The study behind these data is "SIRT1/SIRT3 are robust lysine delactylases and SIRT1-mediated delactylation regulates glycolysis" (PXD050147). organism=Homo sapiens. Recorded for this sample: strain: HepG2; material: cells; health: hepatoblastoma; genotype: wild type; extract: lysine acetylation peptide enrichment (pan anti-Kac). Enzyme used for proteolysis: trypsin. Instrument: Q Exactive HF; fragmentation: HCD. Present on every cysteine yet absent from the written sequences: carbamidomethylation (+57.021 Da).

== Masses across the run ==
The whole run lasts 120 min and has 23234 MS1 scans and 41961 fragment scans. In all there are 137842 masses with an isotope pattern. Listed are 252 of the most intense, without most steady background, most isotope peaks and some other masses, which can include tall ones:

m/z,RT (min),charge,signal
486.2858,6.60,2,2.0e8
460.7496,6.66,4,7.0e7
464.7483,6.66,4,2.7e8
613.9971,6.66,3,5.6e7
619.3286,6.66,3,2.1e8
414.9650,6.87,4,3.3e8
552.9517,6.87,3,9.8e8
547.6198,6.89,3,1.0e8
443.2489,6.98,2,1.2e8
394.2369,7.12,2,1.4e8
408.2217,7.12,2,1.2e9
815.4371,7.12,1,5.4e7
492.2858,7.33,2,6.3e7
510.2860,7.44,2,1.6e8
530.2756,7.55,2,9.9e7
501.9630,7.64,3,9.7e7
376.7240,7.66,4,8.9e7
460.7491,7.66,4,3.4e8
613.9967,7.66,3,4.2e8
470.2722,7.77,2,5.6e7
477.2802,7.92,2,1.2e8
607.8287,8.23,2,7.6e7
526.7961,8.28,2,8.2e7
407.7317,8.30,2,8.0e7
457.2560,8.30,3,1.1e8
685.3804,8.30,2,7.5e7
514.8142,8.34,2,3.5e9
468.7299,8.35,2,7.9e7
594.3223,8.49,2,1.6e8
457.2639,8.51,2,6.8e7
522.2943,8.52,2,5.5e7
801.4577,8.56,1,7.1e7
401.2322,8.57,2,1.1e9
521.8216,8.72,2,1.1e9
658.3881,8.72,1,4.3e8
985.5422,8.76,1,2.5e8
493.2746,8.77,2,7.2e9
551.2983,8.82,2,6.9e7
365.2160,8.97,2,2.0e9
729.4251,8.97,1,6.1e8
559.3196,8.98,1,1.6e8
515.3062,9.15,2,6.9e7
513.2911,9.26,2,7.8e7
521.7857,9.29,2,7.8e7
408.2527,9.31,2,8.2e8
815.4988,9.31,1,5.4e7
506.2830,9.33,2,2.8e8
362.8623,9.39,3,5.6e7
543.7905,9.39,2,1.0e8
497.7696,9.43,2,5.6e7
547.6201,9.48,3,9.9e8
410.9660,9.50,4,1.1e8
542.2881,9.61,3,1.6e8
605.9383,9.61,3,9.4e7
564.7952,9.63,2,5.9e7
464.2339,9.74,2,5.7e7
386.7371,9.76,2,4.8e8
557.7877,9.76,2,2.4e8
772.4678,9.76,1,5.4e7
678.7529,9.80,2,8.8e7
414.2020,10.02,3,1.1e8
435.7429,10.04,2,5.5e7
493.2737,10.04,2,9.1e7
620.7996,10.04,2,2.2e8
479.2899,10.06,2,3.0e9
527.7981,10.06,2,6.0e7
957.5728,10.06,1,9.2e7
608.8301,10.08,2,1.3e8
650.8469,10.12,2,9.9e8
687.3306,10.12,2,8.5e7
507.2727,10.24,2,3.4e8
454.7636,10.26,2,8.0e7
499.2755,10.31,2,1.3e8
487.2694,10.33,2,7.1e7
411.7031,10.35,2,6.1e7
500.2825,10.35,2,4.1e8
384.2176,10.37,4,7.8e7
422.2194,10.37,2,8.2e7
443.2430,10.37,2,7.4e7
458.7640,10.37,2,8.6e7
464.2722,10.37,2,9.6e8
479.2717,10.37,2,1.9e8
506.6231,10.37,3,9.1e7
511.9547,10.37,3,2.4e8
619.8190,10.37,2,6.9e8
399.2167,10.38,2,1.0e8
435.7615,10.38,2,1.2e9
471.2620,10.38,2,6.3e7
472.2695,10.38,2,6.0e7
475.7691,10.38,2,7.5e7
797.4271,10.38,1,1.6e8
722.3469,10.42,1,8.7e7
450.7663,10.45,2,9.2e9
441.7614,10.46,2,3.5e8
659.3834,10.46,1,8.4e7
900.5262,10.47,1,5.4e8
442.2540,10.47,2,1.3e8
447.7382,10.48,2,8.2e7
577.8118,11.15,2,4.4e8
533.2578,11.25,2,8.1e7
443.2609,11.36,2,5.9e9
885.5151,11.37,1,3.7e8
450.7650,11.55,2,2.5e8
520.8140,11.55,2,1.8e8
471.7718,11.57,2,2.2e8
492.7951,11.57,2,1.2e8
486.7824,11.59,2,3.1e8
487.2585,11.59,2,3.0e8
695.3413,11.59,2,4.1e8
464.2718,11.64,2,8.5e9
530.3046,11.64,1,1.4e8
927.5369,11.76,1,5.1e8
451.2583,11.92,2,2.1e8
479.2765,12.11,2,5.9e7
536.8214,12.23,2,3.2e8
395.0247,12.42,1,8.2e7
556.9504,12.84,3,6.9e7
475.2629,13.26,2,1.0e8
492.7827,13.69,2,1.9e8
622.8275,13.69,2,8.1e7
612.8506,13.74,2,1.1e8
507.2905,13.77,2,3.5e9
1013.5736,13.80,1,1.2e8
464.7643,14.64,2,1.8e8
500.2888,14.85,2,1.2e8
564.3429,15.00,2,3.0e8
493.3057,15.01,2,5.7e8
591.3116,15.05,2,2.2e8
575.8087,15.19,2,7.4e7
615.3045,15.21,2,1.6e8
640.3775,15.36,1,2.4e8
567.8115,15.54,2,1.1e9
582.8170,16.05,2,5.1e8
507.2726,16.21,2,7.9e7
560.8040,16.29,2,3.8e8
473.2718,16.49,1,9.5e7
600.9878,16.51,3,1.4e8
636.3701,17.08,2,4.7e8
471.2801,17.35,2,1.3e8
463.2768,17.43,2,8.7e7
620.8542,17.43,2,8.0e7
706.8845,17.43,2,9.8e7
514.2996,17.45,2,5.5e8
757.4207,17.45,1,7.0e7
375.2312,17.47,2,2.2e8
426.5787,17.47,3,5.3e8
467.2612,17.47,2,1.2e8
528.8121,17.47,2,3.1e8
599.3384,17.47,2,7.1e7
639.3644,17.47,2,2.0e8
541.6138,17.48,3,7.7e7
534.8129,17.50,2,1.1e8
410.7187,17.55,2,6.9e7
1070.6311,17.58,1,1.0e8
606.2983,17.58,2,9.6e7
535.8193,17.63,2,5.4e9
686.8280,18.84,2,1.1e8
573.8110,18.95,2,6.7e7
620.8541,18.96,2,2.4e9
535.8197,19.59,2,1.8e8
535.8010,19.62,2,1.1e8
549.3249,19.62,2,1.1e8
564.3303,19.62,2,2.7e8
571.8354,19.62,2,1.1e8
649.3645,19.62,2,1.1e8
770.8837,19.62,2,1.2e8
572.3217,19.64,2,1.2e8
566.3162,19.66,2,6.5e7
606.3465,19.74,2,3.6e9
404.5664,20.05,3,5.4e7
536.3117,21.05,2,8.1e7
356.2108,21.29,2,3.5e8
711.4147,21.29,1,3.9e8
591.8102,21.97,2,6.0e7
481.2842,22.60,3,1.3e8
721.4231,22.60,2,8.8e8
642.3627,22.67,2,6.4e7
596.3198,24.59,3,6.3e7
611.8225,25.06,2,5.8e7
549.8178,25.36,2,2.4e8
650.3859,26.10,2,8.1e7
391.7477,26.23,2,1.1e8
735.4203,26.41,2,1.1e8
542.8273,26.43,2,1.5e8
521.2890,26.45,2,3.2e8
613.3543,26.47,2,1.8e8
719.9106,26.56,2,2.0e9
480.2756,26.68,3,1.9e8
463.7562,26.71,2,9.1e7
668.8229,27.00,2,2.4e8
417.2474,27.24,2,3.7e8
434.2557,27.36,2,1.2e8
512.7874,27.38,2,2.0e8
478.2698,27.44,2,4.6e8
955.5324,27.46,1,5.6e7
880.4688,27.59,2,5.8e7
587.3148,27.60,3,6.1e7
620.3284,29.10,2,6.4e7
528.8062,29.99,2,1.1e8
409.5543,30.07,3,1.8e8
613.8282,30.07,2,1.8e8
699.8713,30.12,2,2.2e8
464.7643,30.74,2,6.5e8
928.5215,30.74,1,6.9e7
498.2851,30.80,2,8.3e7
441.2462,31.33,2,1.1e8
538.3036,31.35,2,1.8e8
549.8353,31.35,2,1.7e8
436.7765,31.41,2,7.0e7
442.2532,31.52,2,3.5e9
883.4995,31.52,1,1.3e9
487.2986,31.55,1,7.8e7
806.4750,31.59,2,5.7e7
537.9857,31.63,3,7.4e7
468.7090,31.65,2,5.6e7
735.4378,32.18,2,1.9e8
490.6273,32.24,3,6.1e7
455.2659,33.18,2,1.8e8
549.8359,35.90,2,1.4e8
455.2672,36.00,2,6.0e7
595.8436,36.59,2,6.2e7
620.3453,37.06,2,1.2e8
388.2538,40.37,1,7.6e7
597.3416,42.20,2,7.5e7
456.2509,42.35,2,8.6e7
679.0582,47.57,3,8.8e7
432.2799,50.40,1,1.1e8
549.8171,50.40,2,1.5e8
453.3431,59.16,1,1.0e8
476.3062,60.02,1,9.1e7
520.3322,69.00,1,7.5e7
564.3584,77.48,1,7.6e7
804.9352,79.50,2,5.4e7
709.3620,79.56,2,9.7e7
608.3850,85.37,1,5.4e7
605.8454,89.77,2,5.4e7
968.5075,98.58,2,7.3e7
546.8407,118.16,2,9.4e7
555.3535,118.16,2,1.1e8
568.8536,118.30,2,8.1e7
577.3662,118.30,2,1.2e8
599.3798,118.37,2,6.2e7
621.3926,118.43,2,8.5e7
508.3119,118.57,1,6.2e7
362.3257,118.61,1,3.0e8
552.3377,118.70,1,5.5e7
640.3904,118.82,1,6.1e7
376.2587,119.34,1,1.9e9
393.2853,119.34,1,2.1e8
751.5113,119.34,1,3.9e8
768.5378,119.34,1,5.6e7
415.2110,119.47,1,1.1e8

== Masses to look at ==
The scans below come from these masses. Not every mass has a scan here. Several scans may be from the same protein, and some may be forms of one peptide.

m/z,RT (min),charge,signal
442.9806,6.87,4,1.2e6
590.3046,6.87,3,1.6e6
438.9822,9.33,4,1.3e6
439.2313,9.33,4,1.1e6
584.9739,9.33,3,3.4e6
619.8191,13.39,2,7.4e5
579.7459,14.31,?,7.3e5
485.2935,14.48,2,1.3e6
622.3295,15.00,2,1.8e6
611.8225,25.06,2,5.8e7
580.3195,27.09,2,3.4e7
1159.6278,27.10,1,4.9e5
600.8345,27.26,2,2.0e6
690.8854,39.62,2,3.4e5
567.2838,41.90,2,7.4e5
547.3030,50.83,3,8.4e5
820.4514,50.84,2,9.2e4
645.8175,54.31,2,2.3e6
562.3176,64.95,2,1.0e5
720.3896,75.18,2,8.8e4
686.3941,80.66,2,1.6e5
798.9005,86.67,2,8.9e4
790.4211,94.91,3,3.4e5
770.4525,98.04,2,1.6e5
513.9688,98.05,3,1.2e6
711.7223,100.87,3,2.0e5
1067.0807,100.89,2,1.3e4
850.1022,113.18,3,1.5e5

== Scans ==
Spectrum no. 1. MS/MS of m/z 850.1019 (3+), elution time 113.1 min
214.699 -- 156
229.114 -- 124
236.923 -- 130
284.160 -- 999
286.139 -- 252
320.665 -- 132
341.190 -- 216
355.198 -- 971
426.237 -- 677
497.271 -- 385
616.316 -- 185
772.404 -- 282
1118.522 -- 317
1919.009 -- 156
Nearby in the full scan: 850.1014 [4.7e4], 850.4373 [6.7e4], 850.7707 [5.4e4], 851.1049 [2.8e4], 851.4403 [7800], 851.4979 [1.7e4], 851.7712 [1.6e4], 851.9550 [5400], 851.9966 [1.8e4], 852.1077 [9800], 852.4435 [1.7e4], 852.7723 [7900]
Explained peaks:
284.160 b2
286.139 internal GID
341.190 y3
355.198 b3
426.237 b4
497.271 b5
616.316 y5
772.404 y7
1118.522 y10
Suggested sequence: [Acetyl]-AK[Acetyl]AAAIGIDLGTTYSCVGVFQHGK, probability 90%
Source protein: Heat shock 70 kDa protein 1A (HSPA1A, P0DMV8)

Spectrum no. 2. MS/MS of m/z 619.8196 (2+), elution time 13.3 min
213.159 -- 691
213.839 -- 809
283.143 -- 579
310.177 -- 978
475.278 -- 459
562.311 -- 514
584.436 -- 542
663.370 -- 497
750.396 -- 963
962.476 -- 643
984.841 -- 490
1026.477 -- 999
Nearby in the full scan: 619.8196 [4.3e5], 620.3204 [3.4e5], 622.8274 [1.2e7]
Explained peaks:
213.159 b2
475.278 y4
562.311 y5
663.370 y6
750.396 y7
962.476 y9-CH4SO
1026.477 y9
Suggested sequence: IVEM[Oxidation]STSK[Acetyl]TGK, probability 95%
Source protein: Eukaryotic translation initiation factor 5A-1 (EIF5A, P63241) (or a close relative)

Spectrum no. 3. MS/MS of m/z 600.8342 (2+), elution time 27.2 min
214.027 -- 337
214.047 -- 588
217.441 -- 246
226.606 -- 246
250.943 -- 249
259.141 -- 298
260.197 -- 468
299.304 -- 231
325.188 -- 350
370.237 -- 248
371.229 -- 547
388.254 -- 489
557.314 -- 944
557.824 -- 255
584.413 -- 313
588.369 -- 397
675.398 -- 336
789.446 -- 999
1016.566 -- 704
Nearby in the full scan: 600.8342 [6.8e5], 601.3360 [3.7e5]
Explained peaks:
260.197 y2
325.188 internal PGK[Acetyl]
371.229 y3-NH3
388.254 y3
557.314 y10 2+
588.369 y5
675.398 y6
789.446 y7
1016.566 y9
Suggested sequence: SPGK[Acetyl]NSSIQLK, probability 99%
Source protein: HEAT repeat-containing protein 5A (HEATR5A, Q86XA9)

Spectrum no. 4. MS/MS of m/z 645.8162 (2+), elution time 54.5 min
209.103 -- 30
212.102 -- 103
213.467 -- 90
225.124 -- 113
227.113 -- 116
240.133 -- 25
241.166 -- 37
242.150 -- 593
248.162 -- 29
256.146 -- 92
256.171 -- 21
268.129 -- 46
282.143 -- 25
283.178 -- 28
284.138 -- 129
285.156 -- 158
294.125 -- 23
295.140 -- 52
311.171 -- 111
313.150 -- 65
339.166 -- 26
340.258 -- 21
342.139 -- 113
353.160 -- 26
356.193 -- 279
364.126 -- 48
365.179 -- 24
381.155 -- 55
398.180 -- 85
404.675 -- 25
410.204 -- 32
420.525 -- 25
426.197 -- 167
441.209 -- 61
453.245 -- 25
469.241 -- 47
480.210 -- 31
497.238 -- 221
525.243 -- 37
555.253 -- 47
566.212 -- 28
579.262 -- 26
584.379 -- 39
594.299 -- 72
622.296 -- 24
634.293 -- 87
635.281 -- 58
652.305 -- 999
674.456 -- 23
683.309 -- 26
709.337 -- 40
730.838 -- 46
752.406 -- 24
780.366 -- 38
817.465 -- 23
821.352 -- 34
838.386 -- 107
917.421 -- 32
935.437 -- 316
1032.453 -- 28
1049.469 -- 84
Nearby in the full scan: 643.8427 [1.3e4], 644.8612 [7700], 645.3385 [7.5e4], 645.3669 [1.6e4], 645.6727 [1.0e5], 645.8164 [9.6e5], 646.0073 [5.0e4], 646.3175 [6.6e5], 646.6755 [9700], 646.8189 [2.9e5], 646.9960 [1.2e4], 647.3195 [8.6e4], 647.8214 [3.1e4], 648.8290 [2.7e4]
Explained peaks:
209.103 y2-H2O
212.102 internal NP
225.124 b2-NH3
227.113 y2
242.150 b2
256.146 internal PW-CO
284.138 internal PW
285.156 internal K[Acetyl]N
311.171 internal PNV
339.166 b3-NH3
342.139 y3
356.193 b3
398.180 internal NPW
426.197 internal PNVD
441.209 y4
453.245 b4
497.238 internal PNVDA
525.243 y9 2+
555.253 y5
594.299 internal PWPNV
622.296 b5-NH3
634.293 y6-H2O
635.281 y6-NH3
652.305 y6
821.352 y7-NH3
838.386 y7
917.421 y8-H2O
935.437 y8
1032.453 y9-NH3
Suggested sequence: AK[Acetyl]NPWPNVDAH, probability 99%
Source protein: Citrate synthase, mitochondrial (CS, O75390)

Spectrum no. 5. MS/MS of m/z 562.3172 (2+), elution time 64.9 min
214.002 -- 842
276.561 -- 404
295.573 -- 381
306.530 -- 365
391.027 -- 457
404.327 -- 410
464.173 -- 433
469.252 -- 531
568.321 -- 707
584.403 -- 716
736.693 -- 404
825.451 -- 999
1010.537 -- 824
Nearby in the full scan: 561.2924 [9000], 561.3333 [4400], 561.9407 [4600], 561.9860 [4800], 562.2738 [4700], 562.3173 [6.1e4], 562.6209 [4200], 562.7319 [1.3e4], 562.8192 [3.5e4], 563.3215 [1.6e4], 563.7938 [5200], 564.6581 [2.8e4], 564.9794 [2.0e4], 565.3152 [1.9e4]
Explained peaks:
469.252 y3
568.321 y4
825.451 y6
1010.537 y8
Suggested sequence: IGQSK[Acetyl]VFFR, probability 99%
Source protein: Myosin-9 (MYH9, P35579)

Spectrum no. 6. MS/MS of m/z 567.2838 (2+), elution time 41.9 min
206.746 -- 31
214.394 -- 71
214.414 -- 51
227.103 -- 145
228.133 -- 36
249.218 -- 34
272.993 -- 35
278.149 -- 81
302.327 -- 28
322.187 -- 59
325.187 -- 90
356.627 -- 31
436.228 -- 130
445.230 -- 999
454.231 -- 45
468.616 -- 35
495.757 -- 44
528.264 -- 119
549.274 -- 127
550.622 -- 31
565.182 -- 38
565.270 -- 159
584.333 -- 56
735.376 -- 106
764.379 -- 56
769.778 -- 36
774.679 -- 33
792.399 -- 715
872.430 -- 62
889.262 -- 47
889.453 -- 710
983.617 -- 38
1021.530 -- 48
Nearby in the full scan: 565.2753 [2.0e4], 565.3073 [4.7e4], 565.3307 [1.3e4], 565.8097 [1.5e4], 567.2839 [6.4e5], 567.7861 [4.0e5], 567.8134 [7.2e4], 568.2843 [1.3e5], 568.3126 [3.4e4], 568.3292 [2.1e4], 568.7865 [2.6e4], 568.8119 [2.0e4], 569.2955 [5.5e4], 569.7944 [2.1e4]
Explained peaks:
227.103 b2-H2O
228.133 internal GK[Acetyl]
322.187 y2
325.187 internal PGK[Acetyl]
436.228 y3
445.230 y7 2+
454.231 internal PGK[Acetyl]E
495.757 y8 2+
565.270 y4
735.376 y5
792.399 y6
872.430 y7-NH3
889.453 y7
Suggested sequence: [Acetyl]-TTPGK[Acetyl]ENFR, probability 99%
Source protein: Importin subunit alpha-5 (KPNA1, P52294)

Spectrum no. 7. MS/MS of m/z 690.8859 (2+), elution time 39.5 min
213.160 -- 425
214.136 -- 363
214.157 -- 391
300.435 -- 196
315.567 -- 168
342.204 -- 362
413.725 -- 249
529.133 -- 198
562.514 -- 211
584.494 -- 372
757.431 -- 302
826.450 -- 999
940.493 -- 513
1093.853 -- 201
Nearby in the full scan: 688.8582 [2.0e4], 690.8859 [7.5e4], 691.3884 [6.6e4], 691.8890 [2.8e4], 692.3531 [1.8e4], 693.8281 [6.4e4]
Explained peaks:
213.160 b2
342.204 b3
413.725 y7 2+
826.450 y7
940.493 y8
Suggested sequence: VLEVNPQNK[Acetyl]AAR, probability 90%
Source protein: Peptidyl-prolyl cis-trans isomerase FKBP5 (FKBP5, Q13451)

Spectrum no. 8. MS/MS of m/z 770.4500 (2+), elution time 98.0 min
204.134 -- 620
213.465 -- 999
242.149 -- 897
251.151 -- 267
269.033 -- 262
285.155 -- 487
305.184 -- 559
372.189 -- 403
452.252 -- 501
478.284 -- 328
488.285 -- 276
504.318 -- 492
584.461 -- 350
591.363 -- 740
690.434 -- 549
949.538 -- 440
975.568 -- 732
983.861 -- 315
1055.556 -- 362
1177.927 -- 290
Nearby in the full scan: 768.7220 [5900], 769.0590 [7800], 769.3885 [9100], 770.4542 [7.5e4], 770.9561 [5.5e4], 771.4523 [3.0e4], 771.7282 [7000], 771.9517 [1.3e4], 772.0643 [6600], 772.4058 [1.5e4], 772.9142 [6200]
Explained peaks:
204.134 y2
242.149 b2
251.151 internal HL
305.184 y3
452.252 y4
478.284 b4
488.285 b9 2+
591.363 b5
690.434 b6
949.538 y9
975.568 b9
Suggested sequence: AK[Acetyl]VHLVGIDIFTGK, probability 99%
Source protein: Eukaryotic translation initiation factor 5A-1 (EIF5A, P63241) (or a close relative)

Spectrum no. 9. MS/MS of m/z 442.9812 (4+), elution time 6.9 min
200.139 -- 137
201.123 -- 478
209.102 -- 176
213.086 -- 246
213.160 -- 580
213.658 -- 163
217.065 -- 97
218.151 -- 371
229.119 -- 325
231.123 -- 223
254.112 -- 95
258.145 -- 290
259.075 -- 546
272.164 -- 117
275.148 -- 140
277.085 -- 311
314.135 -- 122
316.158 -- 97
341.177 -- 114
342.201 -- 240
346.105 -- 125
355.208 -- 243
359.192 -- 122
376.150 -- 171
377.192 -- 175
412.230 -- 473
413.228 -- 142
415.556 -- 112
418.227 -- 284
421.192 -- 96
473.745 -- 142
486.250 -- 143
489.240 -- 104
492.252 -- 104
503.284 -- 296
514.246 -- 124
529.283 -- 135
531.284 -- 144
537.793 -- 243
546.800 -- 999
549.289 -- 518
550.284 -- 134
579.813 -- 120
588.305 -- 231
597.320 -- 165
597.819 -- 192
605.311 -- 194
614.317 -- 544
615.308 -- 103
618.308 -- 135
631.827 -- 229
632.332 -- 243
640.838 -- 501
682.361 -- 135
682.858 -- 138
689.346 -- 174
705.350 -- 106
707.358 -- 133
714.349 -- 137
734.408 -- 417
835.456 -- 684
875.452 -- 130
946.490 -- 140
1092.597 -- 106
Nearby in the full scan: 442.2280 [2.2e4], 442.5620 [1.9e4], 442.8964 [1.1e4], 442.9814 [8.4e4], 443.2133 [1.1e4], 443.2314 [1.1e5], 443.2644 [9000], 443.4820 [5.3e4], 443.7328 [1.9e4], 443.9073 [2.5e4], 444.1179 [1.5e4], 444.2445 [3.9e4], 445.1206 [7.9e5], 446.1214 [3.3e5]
Explained peaks:
200.139 y2-H2O
201.123 y2-NH3
209.102 internal HA
213.160 b2
218.151 y2
229.119 internal VE
258.145 internal SK[Acetyl]
259.075 internal EM[Oxidation]-H2O
275.148 y5 2+
277.085 internal EM[Oxidation]
342.201 b3
355.208 y3
359.192 y7-NH3 2+
376.150 internal VEM[Oxidation]
412.230 y4
418.227 y8 2+
489.240 b4
503.284 y9 2+
537.793 y10-H2O 2+
546.800 y10 2+
549.289 y5
597.320 y11 2+
597.819 y11 2+ iso1
631.827 y12-H2O 2+
632.332 y12-NH3 2+
640.838 y12 2+
682.361 y13-CH4SO 2+
682.858 y13-CH4SO 2+ iso1
705.350 y13-H2O 2+
714.349 y13 2+
734.408 y7
835.456 y8
1092.597 y10
Suggested sequence: IVEM[Oxidation]STSK[Acetyl]TGKHGHAK, probability 99%
Source protein: Eukaryotic translation initiation factor 5A-1 (EIF5A, P63241) (or a close relative)

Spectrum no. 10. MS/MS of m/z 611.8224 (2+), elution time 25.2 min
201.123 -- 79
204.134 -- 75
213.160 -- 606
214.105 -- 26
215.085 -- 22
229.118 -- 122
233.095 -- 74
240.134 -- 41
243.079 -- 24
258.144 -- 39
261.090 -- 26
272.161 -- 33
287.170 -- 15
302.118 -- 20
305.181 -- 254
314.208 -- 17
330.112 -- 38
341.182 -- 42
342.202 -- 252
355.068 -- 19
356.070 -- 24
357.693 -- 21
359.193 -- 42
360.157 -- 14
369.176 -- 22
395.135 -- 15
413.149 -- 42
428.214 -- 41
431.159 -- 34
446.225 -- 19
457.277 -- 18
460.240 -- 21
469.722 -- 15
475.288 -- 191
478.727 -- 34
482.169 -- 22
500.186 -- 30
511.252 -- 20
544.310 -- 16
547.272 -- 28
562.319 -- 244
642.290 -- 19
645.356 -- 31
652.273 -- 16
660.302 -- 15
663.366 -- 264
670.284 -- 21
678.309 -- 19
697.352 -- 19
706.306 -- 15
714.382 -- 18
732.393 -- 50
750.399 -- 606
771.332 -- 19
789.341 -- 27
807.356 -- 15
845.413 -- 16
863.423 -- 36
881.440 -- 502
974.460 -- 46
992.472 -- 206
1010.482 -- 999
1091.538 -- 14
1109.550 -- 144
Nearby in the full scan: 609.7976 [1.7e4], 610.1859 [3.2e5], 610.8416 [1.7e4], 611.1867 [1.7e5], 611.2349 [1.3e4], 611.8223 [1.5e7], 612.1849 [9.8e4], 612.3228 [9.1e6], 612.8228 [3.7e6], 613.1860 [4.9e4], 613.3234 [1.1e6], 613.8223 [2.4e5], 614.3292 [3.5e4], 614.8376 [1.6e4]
Compared with scan 2, the neutral mass is about 15.99 Da lighter. The peaks in common include that scan's b2, y4, y5, y6 and y7. Moved by the same mass: that scan's y9 to 1010.482.
Explained peaks:
201.123 internal VE-CO
204.134 y2
213.160 b2
229.118 internal VE
233.095 internal EM-CO
240.134 internal SK[Acetyl]-H2O
243.079 internal EM-H2O
258.144 internal SK[Acetyl]
261.090 internal EM
272.161 internal K[Acetyl]T
287.170 y3-H2O
305.181 y3
314.208 a3
341.182 internal TSK[Acetyl]-H2O
342.202 b3
359.193 internal TSK[Acetyl]
360.157 internal VEM
446.225 internal STSK[Acetyl]
457.277 y4-H2O
460.240 internal TSK[Acetyl]T
475.288 y4
544.310 y5-H2O
562.319 y5
645.356 y6-H2O
663.366 y6
732.393 y7-H2O
750.399 y7
863.423 y8-H2O
881.440 y8
992.472 y9-H2O
1010.482 y9
1091.538 y10-H2O
1109.550 y10
Suggested sequence: IVEMSTSK[Acetyl]TGK, probability 99%
Source protein: Eukaryotic translation initiation factor 5A-1 (EIF5A, P63241) (or a close relative)

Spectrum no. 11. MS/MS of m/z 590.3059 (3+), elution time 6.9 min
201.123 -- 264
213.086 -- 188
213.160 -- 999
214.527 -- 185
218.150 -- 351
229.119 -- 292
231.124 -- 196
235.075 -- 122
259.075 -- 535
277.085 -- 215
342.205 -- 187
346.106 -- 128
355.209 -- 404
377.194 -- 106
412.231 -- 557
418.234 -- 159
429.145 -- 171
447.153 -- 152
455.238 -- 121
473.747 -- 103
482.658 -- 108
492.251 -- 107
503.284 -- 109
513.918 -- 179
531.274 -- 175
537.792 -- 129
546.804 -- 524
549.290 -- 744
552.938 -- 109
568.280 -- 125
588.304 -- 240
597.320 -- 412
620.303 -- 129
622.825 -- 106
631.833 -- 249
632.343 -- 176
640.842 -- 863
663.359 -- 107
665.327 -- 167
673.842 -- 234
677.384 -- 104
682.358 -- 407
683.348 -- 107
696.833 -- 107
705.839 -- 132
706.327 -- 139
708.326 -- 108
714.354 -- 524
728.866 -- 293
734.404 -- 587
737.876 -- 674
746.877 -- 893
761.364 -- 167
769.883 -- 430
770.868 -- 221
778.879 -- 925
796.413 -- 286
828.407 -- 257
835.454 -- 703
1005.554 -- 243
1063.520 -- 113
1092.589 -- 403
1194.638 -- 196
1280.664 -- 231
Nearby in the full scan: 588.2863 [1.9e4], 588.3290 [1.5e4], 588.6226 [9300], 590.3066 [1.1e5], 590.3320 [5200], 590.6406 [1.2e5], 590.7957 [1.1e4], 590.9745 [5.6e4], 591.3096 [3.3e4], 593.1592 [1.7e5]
Same neutral mass as scan 9, at another charge and at about the same time. Shared peaks include that scan's y8, y8 2+, y9 2+, y10, y10 2+, y11 2+, y12 2+ and y13 2+.
Explained peaks:
201.123 y2-NH3
213.160 b2
218.150 y2
229.119 internal VE
235.075 internal M[Oxidation]S
259.075 internal EM[Oxidation]-H2O
277.085 internal EM[Oxidation]
342.205 b3
355.209 y3
412.231 y4
418.234 y8 2+
503.284 y9 2+
537.792 y10-H2O 2+
546.804 y10 2+
549.290 y5
597.320 y11 2+
631.833 y12-H2O 2+
640.842 y12 2+
677.384 y6
682.358 y13-CH4SO 2+
705.839 y13-NH3 2+
714.354 y13 2+
734.404 y7
746.877 y14-CH4SO 2+
769.883 y14-H2O 2+
778.879 y14 2+
796.413 y15-CH4SO 2+
828.407 y15 2+
835.454 y8
1005.554 y9
1092.589 y10
1280.664 y12
Suggested sequence: IVEM[Oxidation]STSK[Acetyl]TGKHGHAK, probability 99%
Source protein: Eukaryotic translation initiation factor 5A-1 (EIF5A, P63241) (or a close relative)

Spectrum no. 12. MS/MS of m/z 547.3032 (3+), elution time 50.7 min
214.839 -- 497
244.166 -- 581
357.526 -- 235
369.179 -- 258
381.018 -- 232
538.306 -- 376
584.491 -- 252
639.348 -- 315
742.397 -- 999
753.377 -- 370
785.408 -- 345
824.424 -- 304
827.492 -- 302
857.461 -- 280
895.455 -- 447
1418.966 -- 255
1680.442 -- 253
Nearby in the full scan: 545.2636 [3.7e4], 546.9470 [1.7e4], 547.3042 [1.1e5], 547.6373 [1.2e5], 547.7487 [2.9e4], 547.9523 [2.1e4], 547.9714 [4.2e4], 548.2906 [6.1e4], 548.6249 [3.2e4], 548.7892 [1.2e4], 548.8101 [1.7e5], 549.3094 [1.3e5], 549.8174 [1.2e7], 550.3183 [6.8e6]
Explained peaks:
244.166 y2
538.306 b4
742.397 b6
785.408 y7
Suggested sequence: RPK[Acetyl]NFGIGQDIQPK, probability 85%; [Acetyl]-RPKNFGIGQDIQPK, probability 5%
The fragments leave the site open.
Source protein: Large ribosomal subunit protein eL8 (RPL7A, P62424)

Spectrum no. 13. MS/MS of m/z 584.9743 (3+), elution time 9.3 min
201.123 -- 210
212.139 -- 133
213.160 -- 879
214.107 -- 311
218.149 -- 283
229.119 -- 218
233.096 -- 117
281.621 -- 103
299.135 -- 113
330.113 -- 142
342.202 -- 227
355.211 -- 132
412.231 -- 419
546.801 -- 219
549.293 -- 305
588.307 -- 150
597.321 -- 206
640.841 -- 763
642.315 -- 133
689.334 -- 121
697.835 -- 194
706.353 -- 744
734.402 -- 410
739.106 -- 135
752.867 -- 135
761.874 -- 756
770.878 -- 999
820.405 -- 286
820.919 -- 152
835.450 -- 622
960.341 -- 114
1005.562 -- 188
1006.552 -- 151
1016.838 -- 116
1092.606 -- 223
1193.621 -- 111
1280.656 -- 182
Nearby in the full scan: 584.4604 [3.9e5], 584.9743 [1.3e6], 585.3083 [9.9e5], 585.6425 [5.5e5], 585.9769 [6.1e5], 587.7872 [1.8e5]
Against scan 9, this peptide measures about 15.99 Da lighter. Recurring here: that scan's y4, y5, y7, y8, y10, y10 2+, y11 2+ and y12 2+. Moved by the same mass, divided by the ion's charge: that scan's y13 2+ to 706.353.
Explained peaks:
201.123 y2-NH3
213.160 b2
218.149 y2
229.119 internal VE
342.202 b3
355.211 y3
412.231 y4
546.801 y10 2+
549.293 y5
588.307 y11-H2O 2+
597.321 y11 2+
640.841 y12 2+
697.835 y13-NH3 2+
706.353 y13 2+
734.402 y7
761.874 y14-H2O 2+
770.878 y14 2+
820.405 y15 2+
835.450 y8
1005.562 y9
1092.606 y10
1193.621 y11
1280.656 y12
Suggested sequence: IVEMSTSK[Acetyl]TGKHGHAK, probability 99%
Source protein: Eukaryotic translation initiation factor 5A-1 (EIF5A, P63241) (or a close relative)

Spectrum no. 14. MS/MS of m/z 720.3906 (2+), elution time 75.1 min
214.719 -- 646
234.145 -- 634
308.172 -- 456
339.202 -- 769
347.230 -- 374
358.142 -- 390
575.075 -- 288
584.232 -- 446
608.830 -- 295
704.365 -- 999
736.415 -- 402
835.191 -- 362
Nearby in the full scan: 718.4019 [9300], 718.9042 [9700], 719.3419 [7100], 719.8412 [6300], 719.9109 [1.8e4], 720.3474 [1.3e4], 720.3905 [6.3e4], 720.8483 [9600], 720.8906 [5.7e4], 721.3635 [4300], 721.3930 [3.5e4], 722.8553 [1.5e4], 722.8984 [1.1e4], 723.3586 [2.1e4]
Explained peaks:
234.145 y2
308.172 internal K[Acetyl]H
339.202 b3
347.230 y3
358.142 internal PEM
704.365 y6
736.415 b6
Suggested sequence: APK[Acetyl]HFLPEMLSK, probability 25%
Source protein: Eukaryotic translation initiation factor 4 gamma 2 (EIF4G2, P78344), if the peptide is right

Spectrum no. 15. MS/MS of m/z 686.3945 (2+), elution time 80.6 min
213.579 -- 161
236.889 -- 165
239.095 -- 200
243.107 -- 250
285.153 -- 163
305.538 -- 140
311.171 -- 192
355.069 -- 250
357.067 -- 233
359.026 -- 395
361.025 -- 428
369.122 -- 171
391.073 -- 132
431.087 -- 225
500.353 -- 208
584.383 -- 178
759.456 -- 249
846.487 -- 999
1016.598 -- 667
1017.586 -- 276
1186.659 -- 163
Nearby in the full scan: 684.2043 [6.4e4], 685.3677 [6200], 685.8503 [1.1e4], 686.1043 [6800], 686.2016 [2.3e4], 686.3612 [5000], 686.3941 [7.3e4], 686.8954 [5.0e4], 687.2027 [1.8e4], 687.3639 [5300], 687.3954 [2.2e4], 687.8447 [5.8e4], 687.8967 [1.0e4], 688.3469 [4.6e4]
Explained peaks:
243.107 b3
500.353 y4
759.456 y6
846.487 y7
1016.598 y8
Suggested sequence: ANGLK[Acetyl]SCVIVIR, probability 60%; ANGLK[Acetyl]SCVIVLR, probability 25%
I/L variants: identical fragment masses.
Source protein: Interleukin enhancer-binding factor 3 (ILF3, Q12906) (or a close relative)

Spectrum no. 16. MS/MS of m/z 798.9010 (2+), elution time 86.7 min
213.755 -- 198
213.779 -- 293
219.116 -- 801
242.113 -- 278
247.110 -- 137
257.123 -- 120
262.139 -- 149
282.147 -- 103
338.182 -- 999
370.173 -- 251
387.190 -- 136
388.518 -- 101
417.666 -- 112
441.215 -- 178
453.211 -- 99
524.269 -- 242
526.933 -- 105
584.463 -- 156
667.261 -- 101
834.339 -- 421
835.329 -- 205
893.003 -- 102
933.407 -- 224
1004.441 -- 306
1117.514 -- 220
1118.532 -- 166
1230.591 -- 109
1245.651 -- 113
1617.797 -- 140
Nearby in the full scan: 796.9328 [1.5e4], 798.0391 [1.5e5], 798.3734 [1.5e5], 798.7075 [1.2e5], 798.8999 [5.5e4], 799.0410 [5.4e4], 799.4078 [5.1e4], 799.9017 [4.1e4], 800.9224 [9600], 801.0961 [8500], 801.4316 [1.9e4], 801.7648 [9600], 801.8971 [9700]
Explained peaks:
242.113 b2
262.139 y2
370.173 b3
441.215 b4
524.269 y4
Suggested sequence: [Acetyl]-AQQAADK[Acetyl]YLYVDK, probability 90%
Source protein: Myosin-9 (MYH9, P35579)

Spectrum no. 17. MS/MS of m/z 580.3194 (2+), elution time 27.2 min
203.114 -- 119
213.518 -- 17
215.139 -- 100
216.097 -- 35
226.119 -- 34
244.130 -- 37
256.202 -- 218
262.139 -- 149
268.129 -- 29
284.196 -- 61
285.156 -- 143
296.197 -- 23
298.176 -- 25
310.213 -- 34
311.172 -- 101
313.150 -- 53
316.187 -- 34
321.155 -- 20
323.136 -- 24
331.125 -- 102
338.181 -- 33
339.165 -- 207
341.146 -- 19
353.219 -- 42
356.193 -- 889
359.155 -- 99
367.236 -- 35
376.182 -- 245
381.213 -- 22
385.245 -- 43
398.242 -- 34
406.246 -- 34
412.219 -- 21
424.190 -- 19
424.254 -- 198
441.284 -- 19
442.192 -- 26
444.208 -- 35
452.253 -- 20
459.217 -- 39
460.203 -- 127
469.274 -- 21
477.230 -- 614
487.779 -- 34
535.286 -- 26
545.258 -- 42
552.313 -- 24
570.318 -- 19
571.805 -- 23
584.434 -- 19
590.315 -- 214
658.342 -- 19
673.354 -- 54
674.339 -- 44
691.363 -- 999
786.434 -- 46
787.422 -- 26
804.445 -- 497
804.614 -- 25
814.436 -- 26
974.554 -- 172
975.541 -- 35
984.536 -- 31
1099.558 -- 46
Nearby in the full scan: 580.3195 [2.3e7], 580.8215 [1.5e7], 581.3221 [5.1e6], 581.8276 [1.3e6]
Explained peaks:
215.139 internal IT
216.097 internal TN
244.130 y2-H2O
256.202 internal K[Acetyl]I-CO
262.139 y2
284.196 internal K[Acetyl]I
285.156 internal NK[Acetyl]
298.176 internal TIT-H2O
316.187 internal TIT
331.125 internal TND
338.181 b3-H2O
339.165 b3-NH3
356.193 b3
359.155 y3-NH3
367.236 internal K[Acetyl]IT-H2O
376.182 y3
385.245 internal K[Acetyl]IT
398.242 internal NK[Acetyl]I
441.284 a4
444.208 internal ITND
452.253 b4-NH3
459.217 y4-H2O
460.203 y4-NH3
469.274 b4
477.230 y4
487.779 y8 2+
552.313 b5-H2O
571.805 p-NH3 2+
590.315 y5
673.354 y6-H2O
674.339 y6-NH3
691.363 y6
786.434 y7-H2O
787.422 y7-NH3
804.445 y7
974.554 y8
Suggested sequence: ANK[Acetyl]ITITNDK, probability 99%
Source protein: Heat shock 70 kDa protein 1A (HSPA1A, P0DMV8) (or a close relative)

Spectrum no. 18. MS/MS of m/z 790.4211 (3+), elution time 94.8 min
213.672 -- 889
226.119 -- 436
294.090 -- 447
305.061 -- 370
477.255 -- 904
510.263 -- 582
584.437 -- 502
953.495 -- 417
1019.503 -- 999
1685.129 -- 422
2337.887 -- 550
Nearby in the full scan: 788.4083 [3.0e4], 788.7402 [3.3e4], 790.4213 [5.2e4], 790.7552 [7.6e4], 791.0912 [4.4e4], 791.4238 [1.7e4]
Explained peaks:
226.119 internal PQ
477.255 b9 2+
510.263 y9 2+
953.495 b9
1019.503 y9
Suggested sequence: LIGDAAK[Acetyl]NQVALNPQNTVFDAK, probability 35%; [Acetyl]-LIGDAAKNQVALNPQNTVFDAK, probability 25%
The fragments leave the site open.
Source protein: Heat shock 70 kDa protein 1A (HSPA1A, P0DMV8), if the peptide is right

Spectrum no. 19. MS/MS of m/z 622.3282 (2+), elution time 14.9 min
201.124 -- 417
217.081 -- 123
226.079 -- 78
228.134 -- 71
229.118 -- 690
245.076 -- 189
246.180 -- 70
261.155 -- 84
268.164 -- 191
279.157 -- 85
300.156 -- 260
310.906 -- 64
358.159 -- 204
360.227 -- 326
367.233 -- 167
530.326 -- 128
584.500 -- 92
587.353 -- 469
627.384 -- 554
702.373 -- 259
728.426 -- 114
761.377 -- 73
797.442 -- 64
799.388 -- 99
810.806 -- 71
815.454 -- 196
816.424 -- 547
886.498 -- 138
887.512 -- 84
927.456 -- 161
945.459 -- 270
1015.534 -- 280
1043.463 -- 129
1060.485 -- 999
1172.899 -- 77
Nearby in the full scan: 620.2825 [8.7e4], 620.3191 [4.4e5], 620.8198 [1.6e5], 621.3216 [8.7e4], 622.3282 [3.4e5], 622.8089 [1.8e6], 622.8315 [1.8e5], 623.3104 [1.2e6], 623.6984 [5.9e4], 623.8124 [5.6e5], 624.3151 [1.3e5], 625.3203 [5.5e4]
Explained peaks:
201.124 a2
229.118 b2
261.155 y2
268.164 internal PK[Acetyl]
358.159 b3
360.227 y3
367.233 internal PK[Acetyl]V
530.326 y4
627.384 y5
728.426 y6
797.442 y7-H2O
815.454 y7
886.498 y8
1015.534 y9
Suggested sequence: VEEASTPK[Acetyl]VNK, probability 99%
Source protein: Atrophin-1 (ATN1, P54259)

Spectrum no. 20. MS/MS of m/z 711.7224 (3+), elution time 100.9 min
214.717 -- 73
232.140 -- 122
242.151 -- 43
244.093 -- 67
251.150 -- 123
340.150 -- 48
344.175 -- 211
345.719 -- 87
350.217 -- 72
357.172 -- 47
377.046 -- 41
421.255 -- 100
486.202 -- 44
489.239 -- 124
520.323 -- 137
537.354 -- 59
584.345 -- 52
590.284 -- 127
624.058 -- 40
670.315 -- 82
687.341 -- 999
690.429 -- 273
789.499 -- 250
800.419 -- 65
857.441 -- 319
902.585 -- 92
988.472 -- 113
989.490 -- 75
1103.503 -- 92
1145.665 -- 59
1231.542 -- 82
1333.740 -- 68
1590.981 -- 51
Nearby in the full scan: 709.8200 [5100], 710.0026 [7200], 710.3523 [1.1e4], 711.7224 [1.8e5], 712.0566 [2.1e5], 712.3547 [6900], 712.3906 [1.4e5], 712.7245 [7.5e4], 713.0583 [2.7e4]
Explained peaks:
232.140 y2
242.151 internal LQ
244.093 internal QD
251.150 b2
344.175 y7 2+
345.719 b6 2+
350.217 b3
421.255 b4
489.239 y5
520.323 b5
590.284 y6
670.315 y7-NH3
687.341 y7
690.429 b6
789.499 b7
800.419 y8
857.441 y9
902.585 b8
988.472 y10
1103.503 y11
1145.665 b10
1333.740 b12
Suggested sequence: LHVAVK[Acetyl]VLQDMGLPTGAEGR, probability 99%
Source protein: Interleukin enhancer-binding factor 3 (ILF3, Q12906)

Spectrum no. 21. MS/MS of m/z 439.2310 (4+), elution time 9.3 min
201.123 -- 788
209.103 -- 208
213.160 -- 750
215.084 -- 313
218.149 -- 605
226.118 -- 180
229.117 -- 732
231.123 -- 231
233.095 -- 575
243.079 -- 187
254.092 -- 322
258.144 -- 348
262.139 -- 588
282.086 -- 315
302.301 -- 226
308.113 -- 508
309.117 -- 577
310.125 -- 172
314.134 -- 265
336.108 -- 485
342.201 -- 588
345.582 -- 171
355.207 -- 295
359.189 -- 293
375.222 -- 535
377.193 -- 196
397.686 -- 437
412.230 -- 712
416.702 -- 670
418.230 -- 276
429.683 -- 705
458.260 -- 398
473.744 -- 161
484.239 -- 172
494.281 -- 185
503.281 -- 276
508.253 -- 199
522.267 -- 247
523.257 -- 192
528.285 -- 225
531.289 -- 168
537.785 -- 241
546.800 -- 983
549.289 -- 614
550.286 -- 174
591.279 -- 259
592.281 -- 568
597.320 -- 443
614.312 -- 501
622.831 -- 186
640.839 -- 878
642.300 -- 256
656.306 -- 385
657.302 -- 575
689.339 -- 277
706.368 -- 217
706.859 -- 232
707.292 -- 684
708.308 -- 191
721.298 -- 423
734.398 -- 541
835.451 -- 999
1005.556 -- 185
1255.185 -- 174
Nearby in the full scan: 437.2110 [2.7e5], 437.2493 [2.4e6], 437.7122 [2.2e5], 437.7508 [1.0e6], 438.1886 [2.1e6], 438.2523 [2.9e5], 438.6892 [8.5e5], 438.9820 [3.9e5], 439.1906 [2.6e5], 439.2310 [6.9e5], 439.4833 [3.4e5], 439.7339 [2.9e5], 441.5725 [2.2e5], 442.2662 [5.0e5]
Explained peaks:
201.123 y2-NH3
213.160 b2
218.149 y2
342.201 b3
355.207 y3
359.189 y7-NH3 2+
412.230 y4
418.230 y8 2+
494.281 y9-H2O 2+
503.281 y9 2+
537.785 y10-H2O 2+
546.800 y10 2+
549.289 y5
597.320 y11 2+
640.839 y12 2+
706.368 y13 2+
734.398 y7
835.451 y8
1005.556 y9
Suggested sequence: IVEMSTSK[Acetyl]TGKHGHAK picked at isotope +1, probability 99%
Source protein: Eukaryotic translation initiation factor 5A-1 (EIF5A, P63241) (or a close relative)

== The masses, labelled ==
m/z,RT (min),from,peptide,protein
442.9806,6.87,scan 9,IVEM[Oxidation]STSK[Acetyl]TGKHGHAK,EIF5A (or a close relative)
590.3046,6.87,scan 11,IVEM[Oxidation]STSK[Acetyl]TGKHGHAK,EIF5A (or a close relative)
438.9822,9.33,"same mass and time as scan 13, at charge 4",IVEMSTSK[Acetyl]TGKHGHAK,EIF5A (or a close relative)
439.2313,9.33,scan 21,IVEMSTSK[Acetyl]TGKHGHAK picked at isotope +1,EIF5A (or a close relative)
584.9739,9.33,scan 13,IVEMSTSK[Acetyl]TGKHGHAK,EIF5A (or a close relative)
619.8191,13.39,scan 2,IVEM[Oxidation]STSK[Acetyl]TGK,EIF5A (or a close relative)
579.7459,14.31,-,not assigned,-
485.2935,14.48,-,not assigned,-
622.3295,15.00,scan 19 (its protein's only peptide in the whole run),VEEASTPK[Acetyl]VNK,ATN1 (rests on one peptide)
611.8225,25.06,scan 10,IVEMSTSK[Acetyl]TGK,EIF5A (or a close relative)
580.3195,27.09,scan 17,ANK[Acetyl]ITITNDK,HSPA1A (or a close relative)
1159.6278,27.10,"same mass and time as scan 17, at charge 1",ANK[Acetyl]ITITNDK,HSPA1A (or a close relative)
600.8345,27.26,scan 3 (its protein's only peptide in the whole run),SPGK[Acetyl]NSSIQLK,HEATR5A (rests on one peptide)
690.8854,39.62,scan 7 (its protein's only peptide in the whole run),VLEVNPQNK[Acetyl]AAR,FKBP5 (rests on one peptide)
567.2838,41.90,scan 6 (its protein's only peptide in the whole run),[Acetyl]-TTPGK[Acetyl]ENFR,KPNA1 (rests on one peptide)
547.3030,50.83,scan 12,RPK[Acetyl]NFGIGQDIQPK (site uncertain),RPL7A
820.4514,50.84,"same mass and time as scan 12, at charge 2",RPK[Acetyl]NFGIGQDIQPK (site uncertain),RPL7A
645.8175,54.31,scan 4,AK[Acetyl]NPWPNVDAH,CS
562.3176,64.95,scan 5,IGQSK[Acetyl]VFFR,MYH9
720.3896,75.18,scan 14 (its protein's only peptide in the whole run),APK[Acetyl]HFLPEMLSK (only a guess),"EIF4G2, if the peptide is right (rests on one peptide)"
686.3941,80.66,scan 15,ANGLK[Acetyl]SCVIVIR (I or L uncertain),ILF3 (or a close relative)
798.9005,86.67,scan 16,[Acetyl]-AQQAADK[Acetyl]YLYVDK,MYH9
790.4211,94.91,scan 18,LIGDAAK[Acetyl]NQVALNPQNTVFDAK (only a guess),"HSPA1A, if the peptide is right"
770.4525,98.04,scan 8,AK[Acetyl]VHLVGIDIFTGK,EIF5A (or a close relative)
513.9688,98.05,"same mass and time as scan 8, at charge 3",AK[Acetyl]VHLVGIDIFTGK,EIF5A (or a close relative)
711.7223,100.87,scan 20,LHVAVK[Acetyl]VLQDMGLPTGAEGR,ILF3
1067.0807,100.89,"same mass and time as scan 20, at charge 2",LHVAVK[Acetyl]VLQDMGLPTGAEGR,ILF3
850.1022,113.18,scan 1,[Acetyl]-AK[Acetyl]AAAIGIDLGTTYSCVGVFQHGK,HSPA1A

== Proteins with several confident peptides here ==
- Scans 1 and 17: 2 peptides of Heat shock 70 kDa protein 1A (HSPA1A, P0DMV8). These scans cover residues 2-25 and 498-507 of its 641 residues. 1 of the peptides could also come from a close relative. Scan 18 may belong here too.
- Scans 2, 8, 9, 10, 11, 13 and 21: 3 peptides of Eukaryotic translation initiation factor 5A-1 (EIF5A, P63241). These scans cover residues 40-67 of its 154 residues. Each could also come from a close relative.
- Scans 5 and 16: 2 peptides of Myosin-9 (MYH9, P35579). These scans cover residues 2-14 and 756-764 of its 1960 residues.
- Scans 15 and 20: 2 peptides of Interleukin enhancer-binding factor 3 (ILF3, Q12906). These scans cover residues 220-231 and 455-474 of its 894 residues. 1 of the peptides could also come from a close relative.